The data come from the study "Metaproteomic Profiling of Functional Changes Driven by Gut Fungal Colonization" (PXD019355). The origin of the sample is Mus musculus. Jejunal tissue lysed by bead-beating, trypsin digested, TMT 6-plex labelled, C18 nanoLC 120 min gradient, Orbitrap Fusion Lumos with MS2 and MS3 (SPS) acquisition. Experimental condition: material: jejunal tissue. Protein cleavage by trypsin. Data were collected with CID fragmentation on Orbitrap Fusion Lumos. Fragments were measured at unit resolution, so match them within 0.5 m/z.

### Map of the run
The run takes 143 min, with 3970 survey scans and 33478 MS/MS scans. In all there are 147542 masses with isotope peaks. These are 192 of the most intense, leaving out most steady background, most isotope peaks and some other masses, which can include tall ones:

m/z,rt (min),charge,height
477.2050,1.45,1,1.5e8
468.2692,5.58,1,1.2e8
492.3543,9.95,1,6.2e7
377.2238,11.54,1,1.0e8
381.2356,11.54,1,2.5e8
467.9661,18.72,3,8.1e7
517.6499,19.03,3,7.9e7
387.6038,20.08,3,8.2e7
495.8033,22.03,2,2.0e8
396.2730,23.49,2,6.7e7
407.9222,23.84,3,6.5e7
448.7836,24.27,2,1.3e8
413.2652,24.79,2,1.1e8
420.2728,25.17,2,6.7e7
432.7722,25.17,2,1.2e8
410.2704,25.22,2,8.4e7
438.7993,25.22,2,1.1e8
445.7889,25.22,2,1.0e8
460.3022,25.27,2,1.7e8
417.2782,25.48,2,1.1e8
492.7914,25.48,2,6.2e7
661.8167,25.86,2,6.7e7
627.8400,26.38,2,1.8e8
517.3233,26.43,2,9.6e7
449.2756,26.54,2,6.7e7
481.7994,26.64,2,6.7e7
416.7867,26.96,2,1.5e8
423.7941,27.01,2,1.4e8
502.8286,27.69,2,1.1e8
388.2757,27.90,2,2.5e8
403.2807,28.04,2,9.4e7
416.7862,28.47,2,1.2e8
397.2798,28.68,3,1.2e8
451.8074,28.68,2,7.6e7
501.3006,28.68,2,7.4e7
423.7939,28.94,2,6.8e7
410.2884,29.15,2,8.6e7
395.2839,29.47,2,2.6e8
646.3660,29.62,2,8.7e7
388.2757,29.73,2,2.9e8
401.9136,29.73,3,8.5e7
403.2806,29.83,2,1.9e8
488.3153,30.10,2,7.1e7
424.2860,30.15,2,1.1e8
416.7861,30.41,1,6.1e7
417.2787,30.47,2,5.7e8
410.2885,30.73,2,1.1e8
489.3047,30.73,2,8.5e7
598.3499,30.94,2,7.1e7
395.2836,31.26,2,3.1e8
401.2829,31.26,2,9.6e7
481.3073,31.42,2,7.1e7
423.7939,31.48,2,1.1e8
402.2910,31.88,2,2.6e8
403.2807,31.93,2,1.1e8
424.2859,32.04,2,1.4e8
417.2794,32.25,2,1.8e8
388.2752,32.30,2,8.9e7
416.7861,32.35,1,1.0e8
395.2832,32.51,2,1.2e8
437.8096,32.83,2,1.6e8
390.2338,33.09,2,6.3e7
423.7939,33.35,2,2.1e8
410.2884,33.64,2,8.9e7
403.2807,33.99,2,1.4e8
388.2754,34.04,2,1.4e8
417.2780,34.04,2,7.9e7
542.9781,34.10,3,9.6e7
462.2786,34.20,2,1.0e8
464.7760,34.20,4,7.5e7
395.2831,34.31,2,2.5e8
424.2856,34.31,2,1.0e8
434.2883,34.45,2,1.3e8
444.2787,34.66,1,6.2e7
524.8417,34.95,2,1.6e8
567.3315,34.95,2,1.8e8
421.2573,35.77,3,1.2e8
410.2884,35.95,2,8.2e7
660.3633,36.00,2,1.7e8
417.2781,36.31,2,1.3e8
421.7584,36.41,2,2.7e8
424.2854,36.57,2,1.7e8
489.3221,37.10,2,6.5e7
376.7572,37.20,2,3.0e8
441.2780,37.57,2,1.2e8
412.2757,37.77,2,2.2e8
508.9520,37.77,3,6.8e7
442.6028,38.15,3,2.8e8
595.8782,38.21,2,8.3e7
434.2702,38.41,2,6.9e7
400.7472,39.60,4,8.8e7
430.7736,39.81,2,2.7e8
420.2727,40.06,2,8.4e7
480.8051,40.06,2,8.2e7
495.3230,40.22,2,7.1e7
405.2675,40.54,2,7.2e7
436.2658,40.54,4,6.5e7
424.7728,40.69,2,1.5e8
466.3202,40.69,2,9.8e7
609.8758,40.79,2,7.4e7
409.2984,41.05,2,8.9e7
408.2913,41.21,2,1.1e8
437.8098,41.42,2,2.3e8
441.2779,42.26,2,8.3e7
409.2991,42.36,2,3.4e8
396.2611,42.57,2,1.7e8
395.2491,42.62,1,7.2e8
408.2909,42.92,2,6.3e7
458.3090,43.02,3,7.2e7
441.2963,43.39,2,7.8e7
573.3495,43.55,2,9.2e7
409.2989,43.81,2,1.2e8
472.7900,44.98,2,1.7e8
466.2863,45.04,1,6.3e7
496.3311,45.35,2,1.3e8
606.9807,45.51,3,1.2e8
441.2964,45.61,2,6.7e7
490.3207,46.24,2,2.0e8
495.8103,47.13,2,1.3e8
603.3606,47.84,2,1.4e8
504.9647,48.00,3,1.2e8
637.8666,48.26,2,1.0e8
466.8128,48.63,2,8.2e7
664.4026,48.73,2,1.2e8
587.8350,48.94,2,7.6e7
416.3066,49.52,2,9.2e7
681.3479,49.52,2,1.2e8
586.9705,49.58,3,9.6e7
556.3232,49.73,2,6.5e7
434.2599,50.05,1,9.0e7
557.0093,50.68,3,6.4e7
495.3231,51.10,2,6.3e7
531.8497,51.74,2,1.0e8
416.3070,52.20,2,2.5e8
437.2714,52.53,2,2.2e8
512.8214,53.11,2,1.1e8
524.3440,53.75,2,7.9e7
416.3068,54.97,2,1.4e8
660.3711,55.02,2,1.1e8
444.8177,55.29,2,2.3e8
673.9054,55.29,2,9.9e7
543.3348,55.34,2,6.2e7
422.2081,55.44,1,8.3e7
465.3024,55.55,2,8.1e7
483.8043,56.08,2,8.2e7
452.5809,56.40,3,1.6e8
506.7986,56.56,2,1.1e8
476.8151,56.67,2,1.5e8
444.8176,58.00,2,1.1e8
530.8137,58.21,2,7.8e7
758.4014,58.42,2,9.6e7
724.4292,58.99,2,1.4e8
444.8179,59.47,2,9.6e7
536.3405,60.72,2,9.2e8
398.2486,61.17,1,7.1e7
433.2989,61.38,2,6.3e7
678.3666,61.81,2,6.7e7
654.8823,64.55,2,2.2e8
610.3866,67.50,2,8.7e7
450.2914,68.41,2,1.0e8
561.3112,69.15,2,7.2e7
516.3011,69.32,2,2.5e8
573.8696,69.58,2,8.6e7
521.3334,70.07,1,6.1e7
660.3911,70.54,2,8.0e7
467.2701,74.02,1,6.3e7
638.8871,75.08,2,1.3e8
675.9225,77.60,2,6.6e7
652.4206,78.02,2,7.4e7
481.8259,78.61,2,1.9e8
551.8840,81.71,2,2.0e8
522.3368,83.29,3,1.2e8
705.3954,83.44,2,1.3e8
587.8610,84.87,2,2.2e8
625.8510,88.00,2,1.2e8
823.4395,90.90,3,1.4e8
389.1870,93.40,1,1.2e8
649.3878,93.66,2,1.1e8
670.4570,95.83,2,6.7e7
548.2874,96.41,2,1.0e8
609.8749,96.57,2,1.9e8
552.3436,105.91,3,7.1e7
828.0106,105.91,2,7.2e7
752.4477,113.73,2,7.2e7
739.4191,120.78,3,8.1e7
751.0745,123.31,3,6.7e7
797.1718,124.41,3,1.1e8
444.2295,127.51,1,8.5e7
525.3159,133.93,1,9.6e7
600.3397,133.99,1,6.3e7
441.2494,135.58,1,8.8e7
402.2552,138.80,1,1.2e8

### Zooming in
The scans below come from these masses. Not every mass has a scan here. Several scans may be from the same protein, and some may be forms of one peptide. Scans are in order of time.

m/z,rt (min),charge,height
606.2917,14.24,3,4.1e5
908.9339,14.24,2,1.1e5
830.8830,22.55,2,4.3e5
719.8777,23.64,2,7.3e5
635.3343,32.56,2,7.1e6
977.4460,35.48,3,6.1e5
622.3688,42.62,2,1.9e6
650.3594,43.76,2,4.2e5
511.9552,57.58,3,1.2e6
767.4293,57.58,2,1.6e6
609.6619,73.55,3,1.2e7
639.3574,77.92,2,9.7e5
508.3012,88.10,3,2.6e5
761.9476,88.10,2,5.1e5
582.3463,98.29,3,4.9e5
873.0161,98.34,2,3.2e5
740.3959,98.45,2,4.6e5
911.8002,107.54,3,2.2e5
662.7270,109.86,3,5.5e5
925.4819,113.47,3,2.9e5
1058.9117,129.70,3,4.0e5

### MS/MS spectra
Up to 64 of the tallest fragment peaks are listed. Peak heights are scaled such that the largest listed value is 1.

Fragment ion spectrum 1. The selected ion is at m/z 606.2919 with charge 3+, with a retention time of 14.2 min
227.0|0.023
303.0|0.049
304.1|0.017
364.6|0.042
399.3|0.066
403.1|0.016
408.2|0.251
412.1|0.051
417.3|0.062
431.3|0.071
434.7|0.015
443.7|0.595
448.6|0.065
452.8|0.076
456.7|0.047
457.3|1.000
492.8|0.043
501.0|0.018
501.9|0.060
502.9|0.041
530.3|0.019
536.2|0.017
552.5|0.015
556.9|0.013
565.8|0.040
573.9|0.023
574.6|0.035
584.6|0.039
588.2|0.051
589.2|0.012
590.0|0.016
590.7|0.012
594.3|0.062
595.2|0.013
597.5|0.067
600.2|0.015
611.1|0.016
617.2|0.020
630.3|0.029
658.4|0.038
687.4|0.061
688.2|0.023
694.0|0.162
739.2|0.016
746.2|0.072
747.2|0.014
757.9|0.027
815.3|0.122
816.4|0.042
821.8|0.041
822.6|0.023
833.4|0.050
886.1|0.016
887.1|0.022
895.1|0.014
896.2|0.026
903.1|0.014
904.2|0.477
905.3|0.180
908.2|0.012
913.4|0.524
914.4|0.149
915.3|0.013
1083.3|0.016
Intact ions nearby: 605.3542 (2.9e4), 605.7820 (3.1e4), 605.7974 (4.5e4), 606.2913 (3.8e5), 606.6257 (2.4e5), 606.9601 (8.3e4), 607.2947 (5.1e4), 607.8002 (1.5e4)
Shortlist:
- (tmt)-NEGSESAPEGQAQQR | 99%
Assignments:
| m/z | ion |
|---|---|
| 303.0 | y2 |
| 431.3 | y3 |
| 630.3 | y5 |
| 687.4 | y6 |
| 913.4 | y8 |
| 457.3 | y8++ |
| 617.2 | b4 |
| 746.2 | b5 |
| 833.4 | b6 |
| 904.2 | b7 |
| 452.8 | b7++ |
| 565.8 | b9++ |
| 594.3 | b10++ |
| 658.4 | b11++ |
| 694.0 | b12++ |
| 757.9 | b13++ |
| 821.8 | b14++ |
| 815.3 | b6-H2O |
| 443.7 | b7-H2O++ |
| 408.2 | b6-H2O++ or y7++ |
| 688.2 | y6 M+1 |
| 747.2 | b5 M+1 |
| 905.3 | b7 M+1 |
| 914.4 | y8 M+1 |

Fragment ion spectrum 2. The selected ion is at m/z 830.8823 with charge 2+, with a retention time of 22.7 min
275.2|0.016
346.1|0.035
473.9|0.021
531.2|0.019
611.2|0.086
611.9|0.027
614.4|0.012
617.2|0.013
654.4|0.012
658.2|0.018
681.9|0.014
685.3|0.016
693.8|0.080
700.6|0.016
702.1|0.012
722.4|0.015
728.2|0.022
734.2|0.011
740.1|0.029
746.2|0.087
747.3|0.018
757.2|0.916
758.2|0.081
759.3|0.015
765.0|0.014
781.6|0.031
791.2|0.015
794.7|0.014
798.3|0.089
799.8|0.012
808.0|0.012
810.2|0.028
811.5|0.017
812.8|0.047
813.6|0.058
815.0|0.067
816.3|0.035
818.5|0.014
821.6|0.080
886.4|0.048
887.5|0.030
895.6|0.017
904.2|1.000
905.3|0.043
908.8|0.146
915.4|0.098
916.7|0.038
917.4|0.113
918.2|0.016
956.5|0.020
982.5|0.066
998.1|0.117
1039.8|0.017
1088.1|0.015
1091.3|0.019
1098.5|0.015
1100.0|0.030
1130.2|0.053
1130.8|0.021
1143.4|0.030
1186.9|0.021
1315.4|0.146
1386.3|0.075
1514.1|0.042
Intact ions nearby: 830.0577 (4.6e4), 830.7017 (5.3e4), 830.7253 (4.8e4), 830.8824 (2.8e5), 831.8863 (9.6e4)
Against scan 1, this peptide measures about 156.10 Da lighter. Recurring here: that scan's b5 and b7. Moved by the same mass: that scan's y5 to 473.9 (y4 here), y8 to 757.2 (y7 here).
Shortlist:
- (tmt)-NEGSESAPEGQAQQ | 99%
Assignments:
| m/z | ion |
|---|---|
| 346.1 | y3 |
| 473.9 | y4 |
| 757.2 | y7 |
| 915.4 | y9 |
| 746.2 | b5 |
| 904.2 | b7 |
| 1130.2 | b9 |
| 1315.4 | b11 |
| 1386.3 | b12 |
| 740.1 | y7-NH3 |
| 810.2 | y8-H2O |
| 728.2 | b5-H2O |
| 815.0 | b6-H2O |
| 816.3 | b6-NH3 |
| 886.4 | b7-H2O |
| 821.6 | precursor-H2O++ |
| 747.3 | b5 M+1 |
| 758.2 | y7 M+1 |
| 887.5 | b7-H2O M+1 |
| 905.3 | b7 M+1 |

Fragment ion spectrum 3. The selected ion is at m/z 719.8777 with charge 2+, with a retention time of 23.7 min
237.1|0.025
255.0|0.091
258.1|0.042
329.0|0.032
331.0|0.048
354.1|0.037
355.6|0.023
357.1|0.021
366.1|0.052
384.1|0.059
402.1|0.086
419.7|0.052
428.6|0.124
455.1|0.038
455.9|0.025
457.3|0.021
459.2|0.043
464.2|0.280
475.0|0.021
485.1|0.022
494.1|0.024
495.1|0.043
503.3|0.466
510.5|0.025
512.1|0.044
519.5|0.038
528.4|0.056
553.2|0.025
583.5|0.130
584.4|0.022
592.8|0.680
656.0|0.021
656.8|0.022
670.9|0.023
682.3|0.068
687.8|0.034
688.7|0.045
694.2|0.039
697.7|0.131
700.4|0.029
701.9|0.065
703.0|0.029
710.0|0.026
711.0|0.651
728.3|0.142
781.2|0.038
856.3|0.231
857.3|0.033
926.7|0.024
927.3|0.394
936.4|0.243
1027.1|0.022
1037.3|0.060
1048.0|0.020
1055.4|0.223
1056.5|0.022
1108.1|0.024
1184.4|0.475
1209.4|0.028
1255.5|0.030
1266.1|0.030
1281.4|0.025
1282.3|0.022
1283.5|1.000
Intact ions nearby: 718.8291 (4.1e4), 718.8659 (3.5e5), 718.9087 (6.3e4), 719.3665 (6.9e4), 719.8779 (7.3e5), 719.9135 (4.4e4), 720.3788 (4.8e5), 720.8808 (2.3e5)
Shortlist:
- (tmt)-TATPQQAQEVH | 99%
Assignments:
| m/z | ion |
|---|---|
| 255.0 | y2 |
| 512.1 | y4 |
| 936.4 | y8 |
| 331.0 | b1 |
| 402.1 | b2 |
| 503.3 | b3 |
| 728.3 | b5 |
| 856.3 | b6 |
| 927.3 | b7 |
| 1055.4 | b8 |
| 1184.4 | b9 |
| 1283.5 | b10 |
| 237.1 | y2-H2O |
| 366.1 | y3-H2O |
| 494.1 | y4-H2O |
| 495.1 | y4-NH3 |
| 694.2 | y6-NH3 |
| 485.1 | b3-H2O |
| 1255.5 | a10 |
| 857.3 | b6 M+1 |
| 1056.5 | b8 M+1 |

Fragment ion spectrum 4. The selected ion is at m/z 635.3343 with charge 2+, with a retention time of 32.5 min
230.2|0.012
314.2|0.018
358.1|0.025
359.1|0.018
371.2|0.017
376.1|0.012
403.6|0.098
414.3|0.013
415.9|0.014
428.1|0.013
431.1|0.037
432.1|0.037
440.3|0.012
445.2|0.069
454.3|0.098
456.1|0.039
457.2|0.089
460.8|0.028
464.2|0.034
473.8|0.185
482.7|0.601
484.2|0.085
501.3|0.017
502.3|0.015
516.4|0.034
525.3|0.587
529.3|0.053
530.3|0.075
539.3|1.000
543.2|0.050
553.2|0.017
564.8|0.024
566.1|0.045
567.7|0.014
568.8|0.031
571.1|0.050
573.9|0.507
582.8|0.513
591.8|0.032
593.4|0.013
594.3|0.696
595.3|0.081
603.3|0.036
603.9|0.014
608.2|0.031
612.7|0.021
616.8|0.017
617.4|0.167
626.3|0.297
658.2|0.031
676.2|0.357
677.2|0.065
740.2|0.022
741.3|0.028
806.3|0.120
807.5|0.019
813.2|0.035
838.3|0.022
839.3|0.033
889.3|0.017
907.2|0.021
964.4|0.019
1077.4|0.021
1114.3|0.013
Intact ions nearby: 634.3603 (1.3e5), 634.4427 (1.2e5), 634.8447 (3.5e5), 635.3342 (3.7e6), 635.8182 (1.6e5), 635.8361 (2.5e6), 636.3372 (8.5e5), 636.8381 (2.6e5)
Shortlist:
- (tmt)-QVHPDTGISS | 99%
Assignments:
| m/z | ion |
|---|---|
| 464.2 | y5 |
| 676.2 | y7 |
| 813.2 | y8 |
| 358.1 | b1 |
| 457.2 | b2 |
| 594.3 | b3 |
| 806.3 | b5 |
| 403.6 | b5++ |
| 907.2 | b6 |
| 454.3 | b6++ |
| 482.7 | b7++ |
| 1077.4 | b8 |
| 539.3 | b8++ |
| 582.8 | b9++ |
| 658.2 | y7-H2O |
| 473.8 | b7-H2O++ |
| 566.1 | a3 |
| 626.3 | precursor-H2O++ |
| 595.3 | b3 M+1 |
| 677.2 | y7 M+1 |
| 807.5 | b5 M+1 |

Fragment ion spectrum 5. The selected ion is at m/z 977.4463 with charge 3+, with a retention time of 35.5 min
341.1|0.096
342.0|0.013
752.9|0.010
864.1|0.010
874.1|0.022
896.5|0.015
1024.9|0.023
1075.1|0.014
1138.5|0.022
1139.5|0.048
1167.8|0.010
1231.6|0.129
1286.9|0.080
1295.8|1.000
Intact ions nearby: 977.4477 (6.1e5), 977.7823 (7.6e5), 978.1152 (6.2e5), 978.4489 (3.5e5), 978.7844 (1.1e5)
Shortlist:
- (tmt)-EDGNEEDK(tmt)ENQGDETQGQQPPQ | 90%
Assignments:
| m/z | ion |
|---|---|
| 341.1 | y3 |
| 874.1 | b11++ |
| 1024.9 | b14++ |
| 1231.6 | b18++ |
| 1295.8 | b19++ |
| 1286.9 | y21++ or b19-H2O++ |

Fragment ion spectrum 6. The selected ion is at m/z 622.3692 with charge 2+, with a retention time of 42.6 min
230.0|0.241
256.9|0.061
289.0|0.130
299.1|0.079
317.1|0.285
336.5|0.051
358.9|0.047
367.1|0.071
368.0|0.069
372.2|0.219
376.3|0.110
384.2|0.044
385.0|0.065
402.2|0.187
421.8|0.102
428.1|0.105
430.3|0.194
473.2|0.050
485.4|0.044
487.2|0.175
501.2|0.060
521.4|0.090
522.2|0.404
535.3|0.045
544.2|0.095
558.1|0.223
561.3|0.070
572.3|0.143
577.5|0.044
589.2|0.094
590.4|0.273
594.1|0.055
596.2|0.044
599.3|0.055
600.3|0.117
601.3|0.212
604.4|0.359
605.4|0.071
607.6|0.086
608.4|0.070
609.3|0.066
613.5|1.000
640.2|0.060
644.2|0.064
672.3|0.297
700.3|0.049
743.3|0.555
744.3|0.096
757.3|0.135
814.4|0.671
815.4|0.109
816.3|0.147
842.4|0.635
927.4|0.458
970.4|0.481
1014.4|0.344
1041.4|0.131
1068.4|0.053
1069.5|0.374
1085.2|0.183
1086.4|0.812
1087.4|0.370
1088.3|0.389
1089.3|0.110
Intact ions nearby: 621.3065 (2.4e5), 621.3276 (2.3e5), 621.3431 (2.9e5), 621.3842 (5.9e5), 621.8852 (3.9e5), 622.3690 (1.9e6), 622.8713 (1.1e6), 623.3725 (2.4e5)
Shortlist:
- (tmt)-SLGGQAVQVR | 99%
Assignments:
| m/z | ion |
|---|---|
| 501.2 | y4 |
| 572.3 | y5 |
| 700.3 | y6 |
| 757.3 | y7 |
| 814.4 | y8 |
| 927.4 | y9 |
| 317.1 | b1 |
| 430.3 | b2 |
| 487.2 | b3 |
| 544.2 | b4 |
| 672.3 | b5 |
| 743.3 | b6 |
| 842.4 | b7 |
| 970.4 | b8 |
| 1069.5 | b9 |
| 384.2 | y3-H2O |
| 289.0 | a1 |
| 644.2 | a5 |
| 402.2 | a2 or y3 |
| 613.5 | precursor-H2O++ |
| 744.3 | b6 M+1 |
| 815.4 | y8 M+1 |

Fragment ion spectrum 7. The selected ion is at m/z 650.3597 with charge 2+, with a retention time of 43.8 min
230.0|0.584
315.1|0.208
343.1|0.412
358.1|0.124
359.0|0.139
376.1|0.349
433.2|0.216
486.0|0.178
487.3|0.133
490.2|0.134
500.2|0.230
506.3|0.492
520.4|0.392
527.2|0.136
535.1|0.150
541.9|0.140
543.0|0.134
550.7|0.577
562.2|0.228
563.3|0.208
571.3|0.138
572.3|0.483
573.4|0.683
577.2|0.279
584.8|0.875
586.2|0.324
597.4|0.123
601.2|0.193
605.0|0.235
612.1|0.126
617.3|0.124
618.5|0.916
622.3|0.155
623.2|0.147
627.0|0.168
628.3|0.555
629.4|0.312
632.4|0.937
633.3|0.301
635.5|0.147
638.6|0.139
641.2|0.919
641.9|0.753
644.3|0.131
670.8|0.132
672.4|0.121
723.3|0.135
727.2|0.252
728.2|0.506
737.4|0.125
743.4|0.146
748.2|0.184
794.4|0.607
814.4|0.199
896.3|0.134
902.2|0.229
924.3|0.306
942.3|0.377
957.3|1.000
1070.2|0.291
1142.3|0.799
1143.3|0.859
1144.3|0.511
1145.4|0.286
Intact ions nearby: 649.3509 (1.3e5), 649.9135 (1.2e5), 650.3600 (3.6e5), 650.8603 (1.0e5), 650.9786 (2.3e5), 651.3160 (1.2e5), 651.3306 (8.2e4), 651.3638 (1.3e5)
Shortlist:
- (tmt)-LYGC(cam)SNK(tmt) | 80%
Assignments:
| m/z | ion |
|---|---|
| 376.1 | y1 |
| 490.2 | y2 |
| 577.2 | y3 |
| 737.4 | y4 |
| 794.4 | y5 |
| 957.3 | y6 |
| 343.1 | b1 |
| 506.3 | b2 |
| 723.3 | b4 |
| 924.3 | b6 |
| 358.1 | y1-H2O |
| 315.1 | a1 |
| 641.2 | precursor-H2O++ |

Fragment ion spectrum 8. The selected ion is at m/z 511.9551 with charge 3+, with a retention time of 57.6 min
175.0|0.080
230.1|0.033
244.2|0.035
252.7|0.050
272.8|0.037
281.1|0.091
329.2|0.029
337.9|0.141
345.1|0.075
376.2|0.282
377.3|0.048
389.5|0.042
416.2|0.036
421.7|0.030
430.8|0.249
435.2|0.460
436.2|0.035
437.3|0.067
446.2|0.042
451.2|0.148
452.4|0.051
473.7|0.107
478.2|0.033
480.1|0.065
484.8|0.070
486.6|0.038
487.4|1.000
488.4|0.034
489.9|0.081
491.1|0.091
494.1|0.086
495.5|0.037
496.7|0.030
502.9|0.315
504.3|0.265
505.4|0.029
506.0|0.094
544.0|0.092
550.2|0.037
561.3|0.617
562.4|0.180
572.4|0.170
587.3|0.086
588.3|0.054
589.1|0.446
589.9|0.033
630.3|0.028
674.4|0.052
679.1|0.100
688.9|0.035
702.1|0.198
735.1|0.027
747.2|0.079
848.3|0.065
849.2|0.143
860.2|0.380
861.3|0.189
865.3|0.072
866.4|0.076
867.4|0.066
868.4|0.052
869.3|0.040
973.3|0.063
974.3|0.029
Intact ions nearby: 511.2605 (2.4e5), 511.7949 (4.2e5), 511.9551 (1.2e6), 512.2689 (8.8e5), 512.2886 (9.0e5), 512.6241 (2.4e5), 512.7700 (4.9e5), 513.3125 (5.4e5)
Shortlist:
- (tmt)-GESDELIGQK(tmt) | 99%
Assignments:
| m/z | ion |
|---|---|
| 376.2 | y1 |
| 504.3 | y2 |
| 561.3 | y3 |
| 281.1 | y3++ |
| 674.4 | y4 |
| 337.9 | y4++ |
| 416.2 | b2 |
| 502.9 | b3 |
| 747.2 | b5 |
| 860.2 | b6 |
| 430.8 | b6++ |
| 973.3 | b7 |
| 487.4 | b7++ |
| 506.0 | precursor-H2O+++ |
| 377.3 | y1 M+1 |
| 505.4 | y2 M+1 |
| 562.4 | y3 M+1 |
| 861.3 | b6 M+1 |
| 974.3 | b7 M+1 |

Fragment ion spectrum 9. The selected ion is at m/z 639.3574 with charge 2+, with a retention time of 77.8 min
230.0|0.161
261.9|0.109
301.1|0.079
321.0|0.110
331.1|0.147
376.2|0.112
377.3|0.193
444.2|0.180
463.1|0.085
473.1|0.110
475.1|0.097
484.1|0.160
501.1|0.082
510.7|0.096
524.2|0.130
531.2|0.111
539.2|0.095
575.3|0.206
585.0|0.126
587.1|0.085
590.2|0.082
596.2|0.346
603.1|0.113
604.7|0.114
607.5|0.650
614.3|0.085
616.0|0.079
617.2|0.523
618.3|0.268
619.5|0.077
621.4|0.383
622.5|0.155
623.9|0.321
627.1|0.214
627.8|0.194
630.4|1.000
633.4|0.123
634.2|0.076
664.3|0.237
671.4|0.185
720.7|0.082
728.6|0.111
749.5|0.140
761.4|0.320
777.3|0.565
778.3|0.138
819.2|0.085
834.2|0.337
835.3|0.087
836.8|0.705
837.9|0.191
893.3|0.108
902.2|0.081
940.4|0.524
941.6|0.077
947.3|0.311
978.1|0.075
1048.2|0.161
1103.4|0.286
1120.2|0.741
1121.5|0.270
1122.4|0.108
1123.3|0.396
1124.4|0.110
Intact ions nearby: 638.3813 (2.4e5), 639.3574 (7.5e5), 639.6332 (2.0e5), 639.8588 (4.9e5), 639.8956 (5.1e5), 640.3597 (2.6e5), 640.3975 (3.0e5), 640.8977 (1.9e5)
Shortlist:
- (tmt)-TLYGIYYR | 99%
Assignments:
| m/z | ion |
|---|---|
| 501.1 | y3 |
| 614.3 | y4 |
| 671.4 | y5 |
| 834.2 | y6 |
| 947.3 | y7 |
| 331.1 | b1 |
| 444.2 | b2 |
| 607.5 | b3 |
| 664.3 | b4 |
| 777.3 | b5 |
| 940.4 | b6 |
| 1103.4 | b7 |
| 321.0 | y2-NH3 |
| 484.1 | y3-NH3 |
| 630.4 | precursor-H2O++ |
| 778.3 | b5 M+1 |
| 835.3 | y6 M+1 |
| 941.6 | b6 M+1 |

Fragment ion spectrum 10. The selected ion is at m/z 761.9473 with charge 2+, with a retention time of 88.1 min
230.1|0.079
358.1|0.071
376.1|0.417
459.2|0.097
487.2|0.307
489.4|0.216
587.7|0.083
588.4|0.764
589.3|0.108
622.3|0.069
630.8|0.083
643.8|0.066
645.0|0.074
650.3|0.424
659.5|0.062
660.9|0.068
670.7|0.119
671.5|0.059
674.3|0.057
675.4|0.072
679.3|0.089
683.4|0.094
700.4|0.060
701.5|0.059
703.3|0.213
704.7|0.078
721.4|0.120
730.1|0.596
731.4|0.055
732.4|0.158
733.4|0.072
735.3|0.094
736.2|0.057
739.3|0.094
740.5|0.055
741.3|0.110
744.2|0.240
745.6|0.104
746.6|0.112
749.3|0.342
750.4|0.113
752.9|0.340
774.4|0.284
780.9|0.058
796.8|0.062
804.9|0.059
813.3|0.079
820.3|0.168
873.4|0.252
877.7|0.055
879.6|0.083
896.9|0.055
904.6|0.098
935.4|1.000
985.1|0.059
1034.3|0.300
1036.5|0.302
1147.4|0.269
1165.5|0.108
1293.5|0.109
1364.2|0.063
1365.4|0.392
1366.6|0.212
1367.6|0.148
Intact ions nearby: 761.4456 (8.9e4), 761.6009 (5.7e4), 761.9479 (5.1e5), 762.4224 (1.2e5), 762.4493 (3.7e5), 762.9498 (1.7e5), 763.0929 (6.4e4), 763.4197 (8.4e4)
Shortlist:
- (tmt)-GAEYVADVLK(tmt) | 99%
Assignments:
| m/z | ion |
|---|---|
| 376.1 | y1 |
| 489.4 | y2 |
| 588.4 | y3 |
| 703.3 | y4 |
| 774.4 | y5 |
| 873.4 | y6 |
| 1036.5 | y7 |
| 1165.5 | y8 |
| 358.1 | b2 |
| 487.2 | b3 |
| 650.3 | b4 |
| 749.3 | b5 |
| 820.3 | b6 |
| 935.4 | b7 |
| 1034.3 | b8 |
| 459.2 | a3 |
| 622.3 | a4 |
| 752.9 | precursor-H2O++ |
| 589.3 | y3 M+1 |
| 750.4 | b5 M+1 |

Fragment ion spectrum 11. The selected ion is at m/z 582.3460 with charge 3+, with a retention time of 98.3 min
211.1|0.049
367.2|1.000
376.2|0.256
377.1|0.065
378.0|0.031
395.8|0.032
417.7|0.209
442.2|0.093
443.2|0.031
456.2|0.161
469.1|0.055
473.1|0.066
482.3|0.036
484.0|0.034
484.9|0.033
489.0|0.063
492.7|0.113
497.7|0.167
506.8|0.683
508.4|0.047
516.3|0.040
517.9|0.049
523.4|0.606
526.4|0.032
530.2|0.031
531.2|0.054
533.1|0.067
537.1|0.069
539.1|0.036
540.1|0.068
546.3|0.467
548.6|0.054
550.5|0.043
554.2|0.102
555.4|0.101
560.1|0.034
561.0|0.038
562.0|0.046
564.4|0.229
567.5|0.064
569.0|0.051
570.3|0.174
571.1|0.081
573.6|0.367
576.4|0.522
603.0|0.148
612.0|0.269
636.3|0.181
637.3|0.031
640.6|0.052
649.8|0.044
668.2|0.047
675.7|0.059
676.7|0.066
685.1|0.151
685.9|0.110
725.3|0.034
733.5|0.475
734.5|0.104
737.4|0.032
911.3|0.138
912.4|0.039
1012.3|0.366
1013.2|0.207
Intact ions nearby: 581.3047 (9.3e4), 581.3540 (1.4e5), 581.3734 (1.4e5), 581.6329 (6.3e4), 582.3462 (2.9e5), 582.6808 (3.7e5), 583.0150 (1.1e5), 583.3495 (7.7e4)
Shortlist:
- (tmt)-VLPEGGETPIFK(tmt) | 95%
Assignments:
| m/z | ion |
|---|---|
| 376.2 | y1 |
| 523.4 | y2 |
| 636.3 | y3 |
| 733.5 | y4 |
| 367.2 | y4++ |
| 417.7 | y5++ |
| 482.3 | y6++ |
| 442.2 | b2 |
| 668.2 | b4 |
| 725.3 | b5 |
| 911.3 | b7 |
| 456.2 | b7++ |
| 1012.3 | b8 |
| 506.8 | b8++ |
| 612.0 | b10++ |
| 685.1 | b11++ |
| 497.7 | b8-H2O++ |
| 546.3 | b9-H2O++ |
| 603.0 | b10-H2O++ |
| 576.4 | precursor-H2O+++ |
| 377.1 | y1 M+1 |
| 443.2 | b2 M+1 |
| 637.3 | y3 M+1 |
| 734.5 | y4 M+1 |
| 912.4 | b7 M+1 |
| 1013.2 | b8 M+1 |

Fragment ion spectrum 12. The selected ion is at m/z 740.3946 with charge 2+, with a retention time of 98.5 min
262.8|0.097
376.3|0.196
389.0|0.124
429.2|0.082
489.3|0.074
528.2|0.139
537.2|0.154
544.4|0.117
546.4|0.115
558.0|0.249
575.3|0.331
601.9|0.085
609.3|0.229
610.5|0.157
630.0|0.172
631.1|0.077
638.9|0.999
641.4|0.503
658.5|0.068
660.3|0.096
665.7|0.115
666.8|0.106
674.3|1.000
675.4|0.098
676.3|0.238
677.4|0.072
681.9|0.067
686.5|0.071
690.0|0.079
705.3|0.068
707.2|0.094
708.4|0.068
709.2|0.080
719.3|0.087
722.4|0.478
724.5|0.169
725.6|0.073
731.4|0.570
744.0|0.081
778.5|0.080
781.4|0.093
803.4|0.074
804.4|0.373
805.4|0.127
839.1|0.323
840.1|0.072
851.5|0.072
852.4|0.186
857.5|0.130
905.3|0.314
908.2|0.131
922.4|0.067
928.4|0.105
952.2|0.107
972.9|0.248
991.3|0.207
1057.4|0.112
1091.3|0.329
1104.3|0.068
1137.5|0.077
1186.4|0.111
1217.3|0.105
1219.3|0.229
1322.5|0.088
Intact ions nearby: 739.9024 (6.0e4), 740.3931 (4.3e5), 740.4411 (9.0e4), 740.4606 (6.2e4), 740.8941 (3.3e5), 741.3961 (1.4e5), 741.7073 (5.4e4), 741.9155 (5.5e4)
Shortlist:
- (tmt)-GQIIYTWQGAN | 99%
Assignments:
| m/z | ion |
|---|---|
| 389.0 | y4 |
| 575.3 | y5 |
| 676.3 | y6 |
| 839.1 | y7 |
| 952.2 | y8 |
| 528.2 | b3 |
| 641.4 | b4 |
| 804.4 | b5 |
| 905.3 | b6 |
| 1091.3 | b7 |
| 558.0 | y5-NH3 |
| 731.4 | precursor-H2O++ |
| 677.4 | y6 M+1 |
| 805.4 | b5 M+1 |
| 840.1 | y7 M+1 |

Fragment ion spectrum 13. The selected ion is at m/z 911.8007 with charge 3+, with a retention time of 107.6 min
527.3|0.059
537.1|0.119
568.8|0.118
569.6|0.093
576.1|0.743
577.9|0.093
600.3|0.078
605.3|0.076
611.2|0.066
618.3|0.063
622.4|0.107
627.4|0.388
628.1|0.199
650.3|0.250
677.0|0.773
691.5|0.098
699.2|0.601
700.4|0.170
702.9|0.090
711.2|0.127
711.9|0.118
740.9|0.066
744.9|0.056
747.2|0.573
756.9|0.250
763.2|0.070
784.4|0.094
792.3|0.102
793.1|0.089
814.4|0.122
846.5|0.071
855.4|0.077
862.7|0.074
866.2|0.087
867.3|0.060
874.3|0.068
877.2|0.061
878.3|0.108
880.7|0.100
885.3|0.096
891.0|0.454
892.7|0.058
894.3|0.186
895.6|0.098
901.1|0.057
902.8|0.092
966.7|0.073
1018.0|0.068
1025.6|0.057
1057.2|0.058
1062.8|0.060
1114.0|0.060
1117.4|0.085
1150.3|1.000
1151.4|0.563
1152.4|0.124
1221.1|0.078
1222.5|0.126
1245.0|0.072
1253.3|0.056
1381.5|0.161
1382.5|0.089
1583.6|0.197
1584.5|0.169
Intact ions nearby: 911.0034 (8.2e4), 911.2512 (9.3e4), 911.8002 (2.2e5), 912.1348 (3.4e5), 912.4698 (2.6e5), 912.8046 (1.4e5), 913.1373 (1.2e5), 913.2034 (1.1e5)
Shortlist:
- (tmt)-NAANVPAGTEVVC(cam)APPTAYIDFAR | 90%
Assignments:
| m/z | ion |
|---|---|
| 784.4 | y6 |
| 855.4 | y7 |
| 527.3 | y9++ |
| 1150.3 | y10 |
| 576.1 | y10++ |
| 611.2 | y11++ |
| 1381.5 | y12 |
| 691.5 | y12++ |
| 740.9 | y13++ |
| 1018.0 | y19++ |
| 600.3 | b4 |
| 699.2 | b5 |
| 1025.6 | b9 |
| 577.9 | b10++ |
| 627.4 | b11++ |
| 677.0 | b12++ |
| 756.9 | b13++ |
| 1583.6 | b14 |
| 792.3 | b14++ |
| 1057.2 | b19++ |
| 700.4 | b5 M+1 |
| 1151.4 | y10 M+1 |
| 1382.5 | y12 M+1 |
| 1584.5 | b14 M+1 |

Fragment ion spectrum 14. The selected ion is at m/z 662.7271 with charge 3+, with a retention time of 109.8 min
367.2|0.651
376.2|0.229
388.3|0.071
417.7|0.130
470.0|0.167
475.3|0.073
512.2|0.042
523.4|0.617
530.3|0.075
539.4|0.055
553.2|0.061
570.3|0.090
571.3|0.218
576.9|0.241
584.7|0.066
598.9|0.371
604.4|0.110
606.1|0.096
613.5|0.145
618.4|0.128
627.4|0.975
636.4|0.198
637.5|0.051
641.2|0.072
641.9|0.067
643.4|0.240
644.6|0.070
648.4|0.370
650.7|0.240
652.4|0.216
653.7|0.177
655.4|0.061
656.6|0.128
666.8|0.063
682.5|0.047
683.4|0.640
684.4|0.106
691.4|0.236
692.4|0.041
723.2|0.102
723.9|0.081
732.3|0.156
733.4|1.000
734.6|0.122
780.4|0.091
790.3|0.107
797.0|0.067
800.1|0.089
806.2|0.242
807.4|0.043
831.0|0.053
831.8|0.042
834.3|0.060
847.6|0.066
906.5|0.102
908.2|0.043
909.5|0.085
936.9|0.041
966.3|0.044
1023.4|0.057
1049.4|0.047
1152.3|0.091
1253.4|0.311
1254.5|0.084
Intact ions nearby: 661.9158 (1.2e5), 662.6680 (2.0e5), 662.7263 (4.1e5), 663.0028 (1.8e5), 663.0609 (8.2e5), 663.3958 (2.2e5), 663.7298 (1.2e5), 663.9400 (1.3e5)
Compared with scan 11, the neutral mass is about 241.14 Da heavier. Recurring here: scan 11's y1, y2, y3, y4, y4++ and y5++. Shifted by that mass, divided by the ion's charge: that scan's b2 to 683.4 (b4 here), b4 to 909.5 (b6 here), b7++ to 576.9 (b9++ here), b8++ to 627.4 (b10++ here), b10++ to 732.3 (b12++ here).
Shortlist:
- (tmt)-IQVLPEGGETPIFK(tmt) | 99%
Assignments:
| m/z | ion |
|---|---|
| 376.2 | y1 |
| 523.4 | y2 |
| 636.4 | y3 |
| 733.4 | y4 |
| 367.2 | y4++ |
| 417.7 | y5++ |
| 539.4 | y8++ |
| 652.4 | y10++ |
| 570.3 | b3 |
| 683.4 | b4 |
| 780.4 | b5 |
| 909.5 | b6 |
| 1023.4 | b8 |
| 512.2 | b8++ |
| 576.9 | b9++ |
| 627.4 | b10++ |
| 732.3 | b12++ |
| 806.2 | b13++ |
| 530.3 | y8-H2O++ |
| 643.4 | y10-H2O++ |
| 553.2 | b3-NH3 |
| 666.8 | b11-H2O++ |
| 797.0 | b13-H2O++ |
| 618.4 | y3-H2O or b10-H2O++ |
| 637.5 | y3 M+1 |
| 684.4 | b4 M+1 |
| 734.6 | y4 M+1 |

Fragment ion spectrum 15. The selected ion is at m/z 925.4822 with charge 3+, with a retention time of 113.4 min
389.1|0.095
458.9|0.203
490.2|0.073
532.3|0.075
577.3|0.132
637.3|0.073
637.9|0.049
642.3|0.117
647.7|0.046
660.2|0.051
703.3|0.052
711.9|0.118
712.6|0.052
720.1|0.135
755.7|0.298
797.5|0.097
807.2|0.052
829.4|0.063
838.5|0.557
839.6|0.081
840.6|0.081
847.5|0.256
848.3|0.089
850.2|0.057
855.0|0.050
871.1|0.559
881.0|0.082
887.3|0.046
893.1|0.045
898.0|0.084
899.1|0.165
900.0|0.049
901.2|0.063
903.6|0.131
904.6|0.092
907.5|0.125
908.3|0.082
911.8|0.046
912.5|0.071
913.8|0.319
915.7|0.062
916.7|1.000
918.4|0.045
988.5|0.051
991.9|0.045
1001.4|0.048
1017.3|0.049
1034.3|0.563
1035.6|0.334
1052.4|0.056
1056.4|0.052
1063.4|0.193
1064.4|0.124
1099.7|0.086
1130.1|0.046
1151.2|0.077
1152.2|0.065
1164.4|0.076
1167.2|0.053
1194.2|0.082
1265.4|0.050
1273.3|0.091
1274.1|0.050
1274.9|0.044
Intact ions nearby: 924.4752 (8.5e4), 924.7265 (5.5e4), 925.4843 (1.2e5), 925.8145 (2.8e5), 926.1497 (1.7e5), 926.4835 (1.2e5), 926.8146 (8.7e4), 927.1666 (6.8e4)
Shortlist:
- (tmt)-IVDDQSFPYQSTTFPELSNK(tmt) | 99%
Assignments:
| m/z | ion |
|---|---|
| 490.2 | y2 |
| 577.3 | y3 |
| 916.7 | y6 |
| 458.9 | y6++ |
| 1063.4 | y7 |
| 532.3 | y7++ |
| 1164.4 | y8 |
| 871.1 | y13++ |
| 1167.2 | y18++ |
| 887.3 | b6 |
| 1034.3 | b7 |
| 711.9 | b10++ |
| 755.7 | b11++ |
| 1099.7 | b17++ |
| 847.5 | b13-H2O++ |
| 1064.4 | y7 M+1 |

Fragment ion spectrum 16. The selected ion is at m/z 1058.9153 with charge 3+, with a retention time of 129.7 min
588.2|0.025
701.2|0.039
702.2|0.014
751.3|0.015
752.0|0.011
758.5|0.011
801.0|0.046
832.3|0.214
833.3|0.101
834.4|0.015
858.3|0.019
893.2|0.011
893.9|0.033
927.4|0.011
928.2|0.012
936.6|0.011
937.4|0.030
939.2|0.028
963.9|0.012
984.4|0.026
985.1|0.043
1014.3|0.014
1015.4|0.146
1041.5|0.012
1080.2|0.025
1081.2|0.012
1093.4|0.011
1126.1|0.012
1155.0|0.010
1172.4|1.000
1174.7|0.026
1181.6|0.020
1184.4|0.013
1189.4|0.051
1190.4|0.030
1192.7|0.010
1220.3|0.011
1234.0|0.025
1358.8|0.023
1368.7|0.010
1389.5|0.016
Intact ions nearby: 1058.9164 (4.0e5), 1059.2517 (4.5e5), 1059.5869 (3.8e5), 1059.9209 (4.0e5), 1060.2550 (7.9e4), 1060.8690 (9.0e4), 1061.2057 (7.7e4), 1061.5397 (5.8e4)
Shortlist:
- (tmt)-ELASQPDVDGFLVGGASLK(tmt)PEFVDII | 90%
Assignments:
| m/z | ion |
|---|---|
| 832.3 | y7 |
| 1189.4 | y8 |
| 893.9 | y15++ |
| 801.0 | b13++ |
| 1172.4 | b19++ |
| 1358.8 | b22++ |
| 984.4 | b18-H2O++ |
| 833.3 | y7 M+1 |
| 1190.4 | y8 M+1 |

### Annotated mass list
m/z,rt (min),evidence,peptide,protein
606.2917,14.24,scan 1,(tmt)-NEGSESAPEGQAQQR,Ybx1
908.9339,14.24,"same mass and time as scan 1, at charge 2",(tmt)-NEGSESAPEGQAQQR,Ybx1
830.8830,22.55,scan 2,(tmt)-NEGSESAPEGQAQQ,Ybx1
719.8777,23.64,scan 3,(tmt)-TATPQQAQEVH,Tpi1
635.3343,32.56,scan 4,(tmt)-QVHPDTGISS,H2bc4 (or a close relative)
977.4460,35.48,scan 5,(tmt)-EDGNEEDK(tmt)ENQGDETQGQQPPQ,Ybx1
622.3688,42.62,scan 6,(tmt)-SLGGQAVQVR,Scin
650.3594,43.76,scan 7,(tmt)-LYGC(cam)SNK(tmt) (uncertain),"Scin, if the peptide is right"
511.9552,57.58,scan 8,(tmt)-GESDELIGQK(tmt),Tpi1
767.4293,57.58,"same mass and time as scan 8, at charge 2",(tmt)-GESDELIGQK(tmt),Tpi1
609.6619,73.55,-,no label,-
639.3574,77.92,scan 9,(tmt)-TLYGIYYR,Clps
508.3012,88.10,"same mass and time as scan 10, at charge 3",(tmt)-GAEYVADVLK(tmt),Scin
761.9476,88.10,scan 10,(tmt)-GAEYVADVLK(tmt),Scin
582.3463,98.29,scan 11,(tmt)-VLPEGGETPIFK(tmt),Scin (or a close relative)
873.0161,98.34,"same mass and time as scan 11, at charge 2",(tmt)-VLPEGGETPIFK(tmt),Scin (or a close relative)
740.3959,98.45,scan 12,(tmt)-GQIIYTWQGAN,Scin
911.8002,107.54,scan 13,(tmt)-NAANVPAGTEVVC(cam)APPTAYIDFAR,Tpi1
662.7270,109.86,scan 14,(tmt)-IQVLPEGGETPIFK(tmt),Scin
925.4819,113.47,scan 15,(tmt)-IVDDQSFPYQSTTFPELSNK(tmt),Hexb
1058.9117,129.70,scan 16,(tmt)-ELASQPDVDGFLVGGASLK(tmt)PEFVDII,Tpi1

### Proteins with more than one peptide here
- Scans 1, 2 and 5: 3 peptides of Y-box-binding protein 1 (Ybx1, P62960). These scans cover residues 169-183 and 255-276 of its 322 residues.
- Scans 3, 8, 13 and 16: 4 peptides of Triosephosphate isomerase (Tpi1, P17751). These scans cover residues 30-53, 104-113, 176-186 and 220-245 of its 249 residues.
- Scans 6, 10, 11, 12 and 14: 5 peptides of Scinderin (Scin, Q60604). These scans cover residues 328-341, 434-444, 463-472 and 565-574 of its 715 residues. 1 of the peptides could also come from a close relative. Scan 7 may belong here too.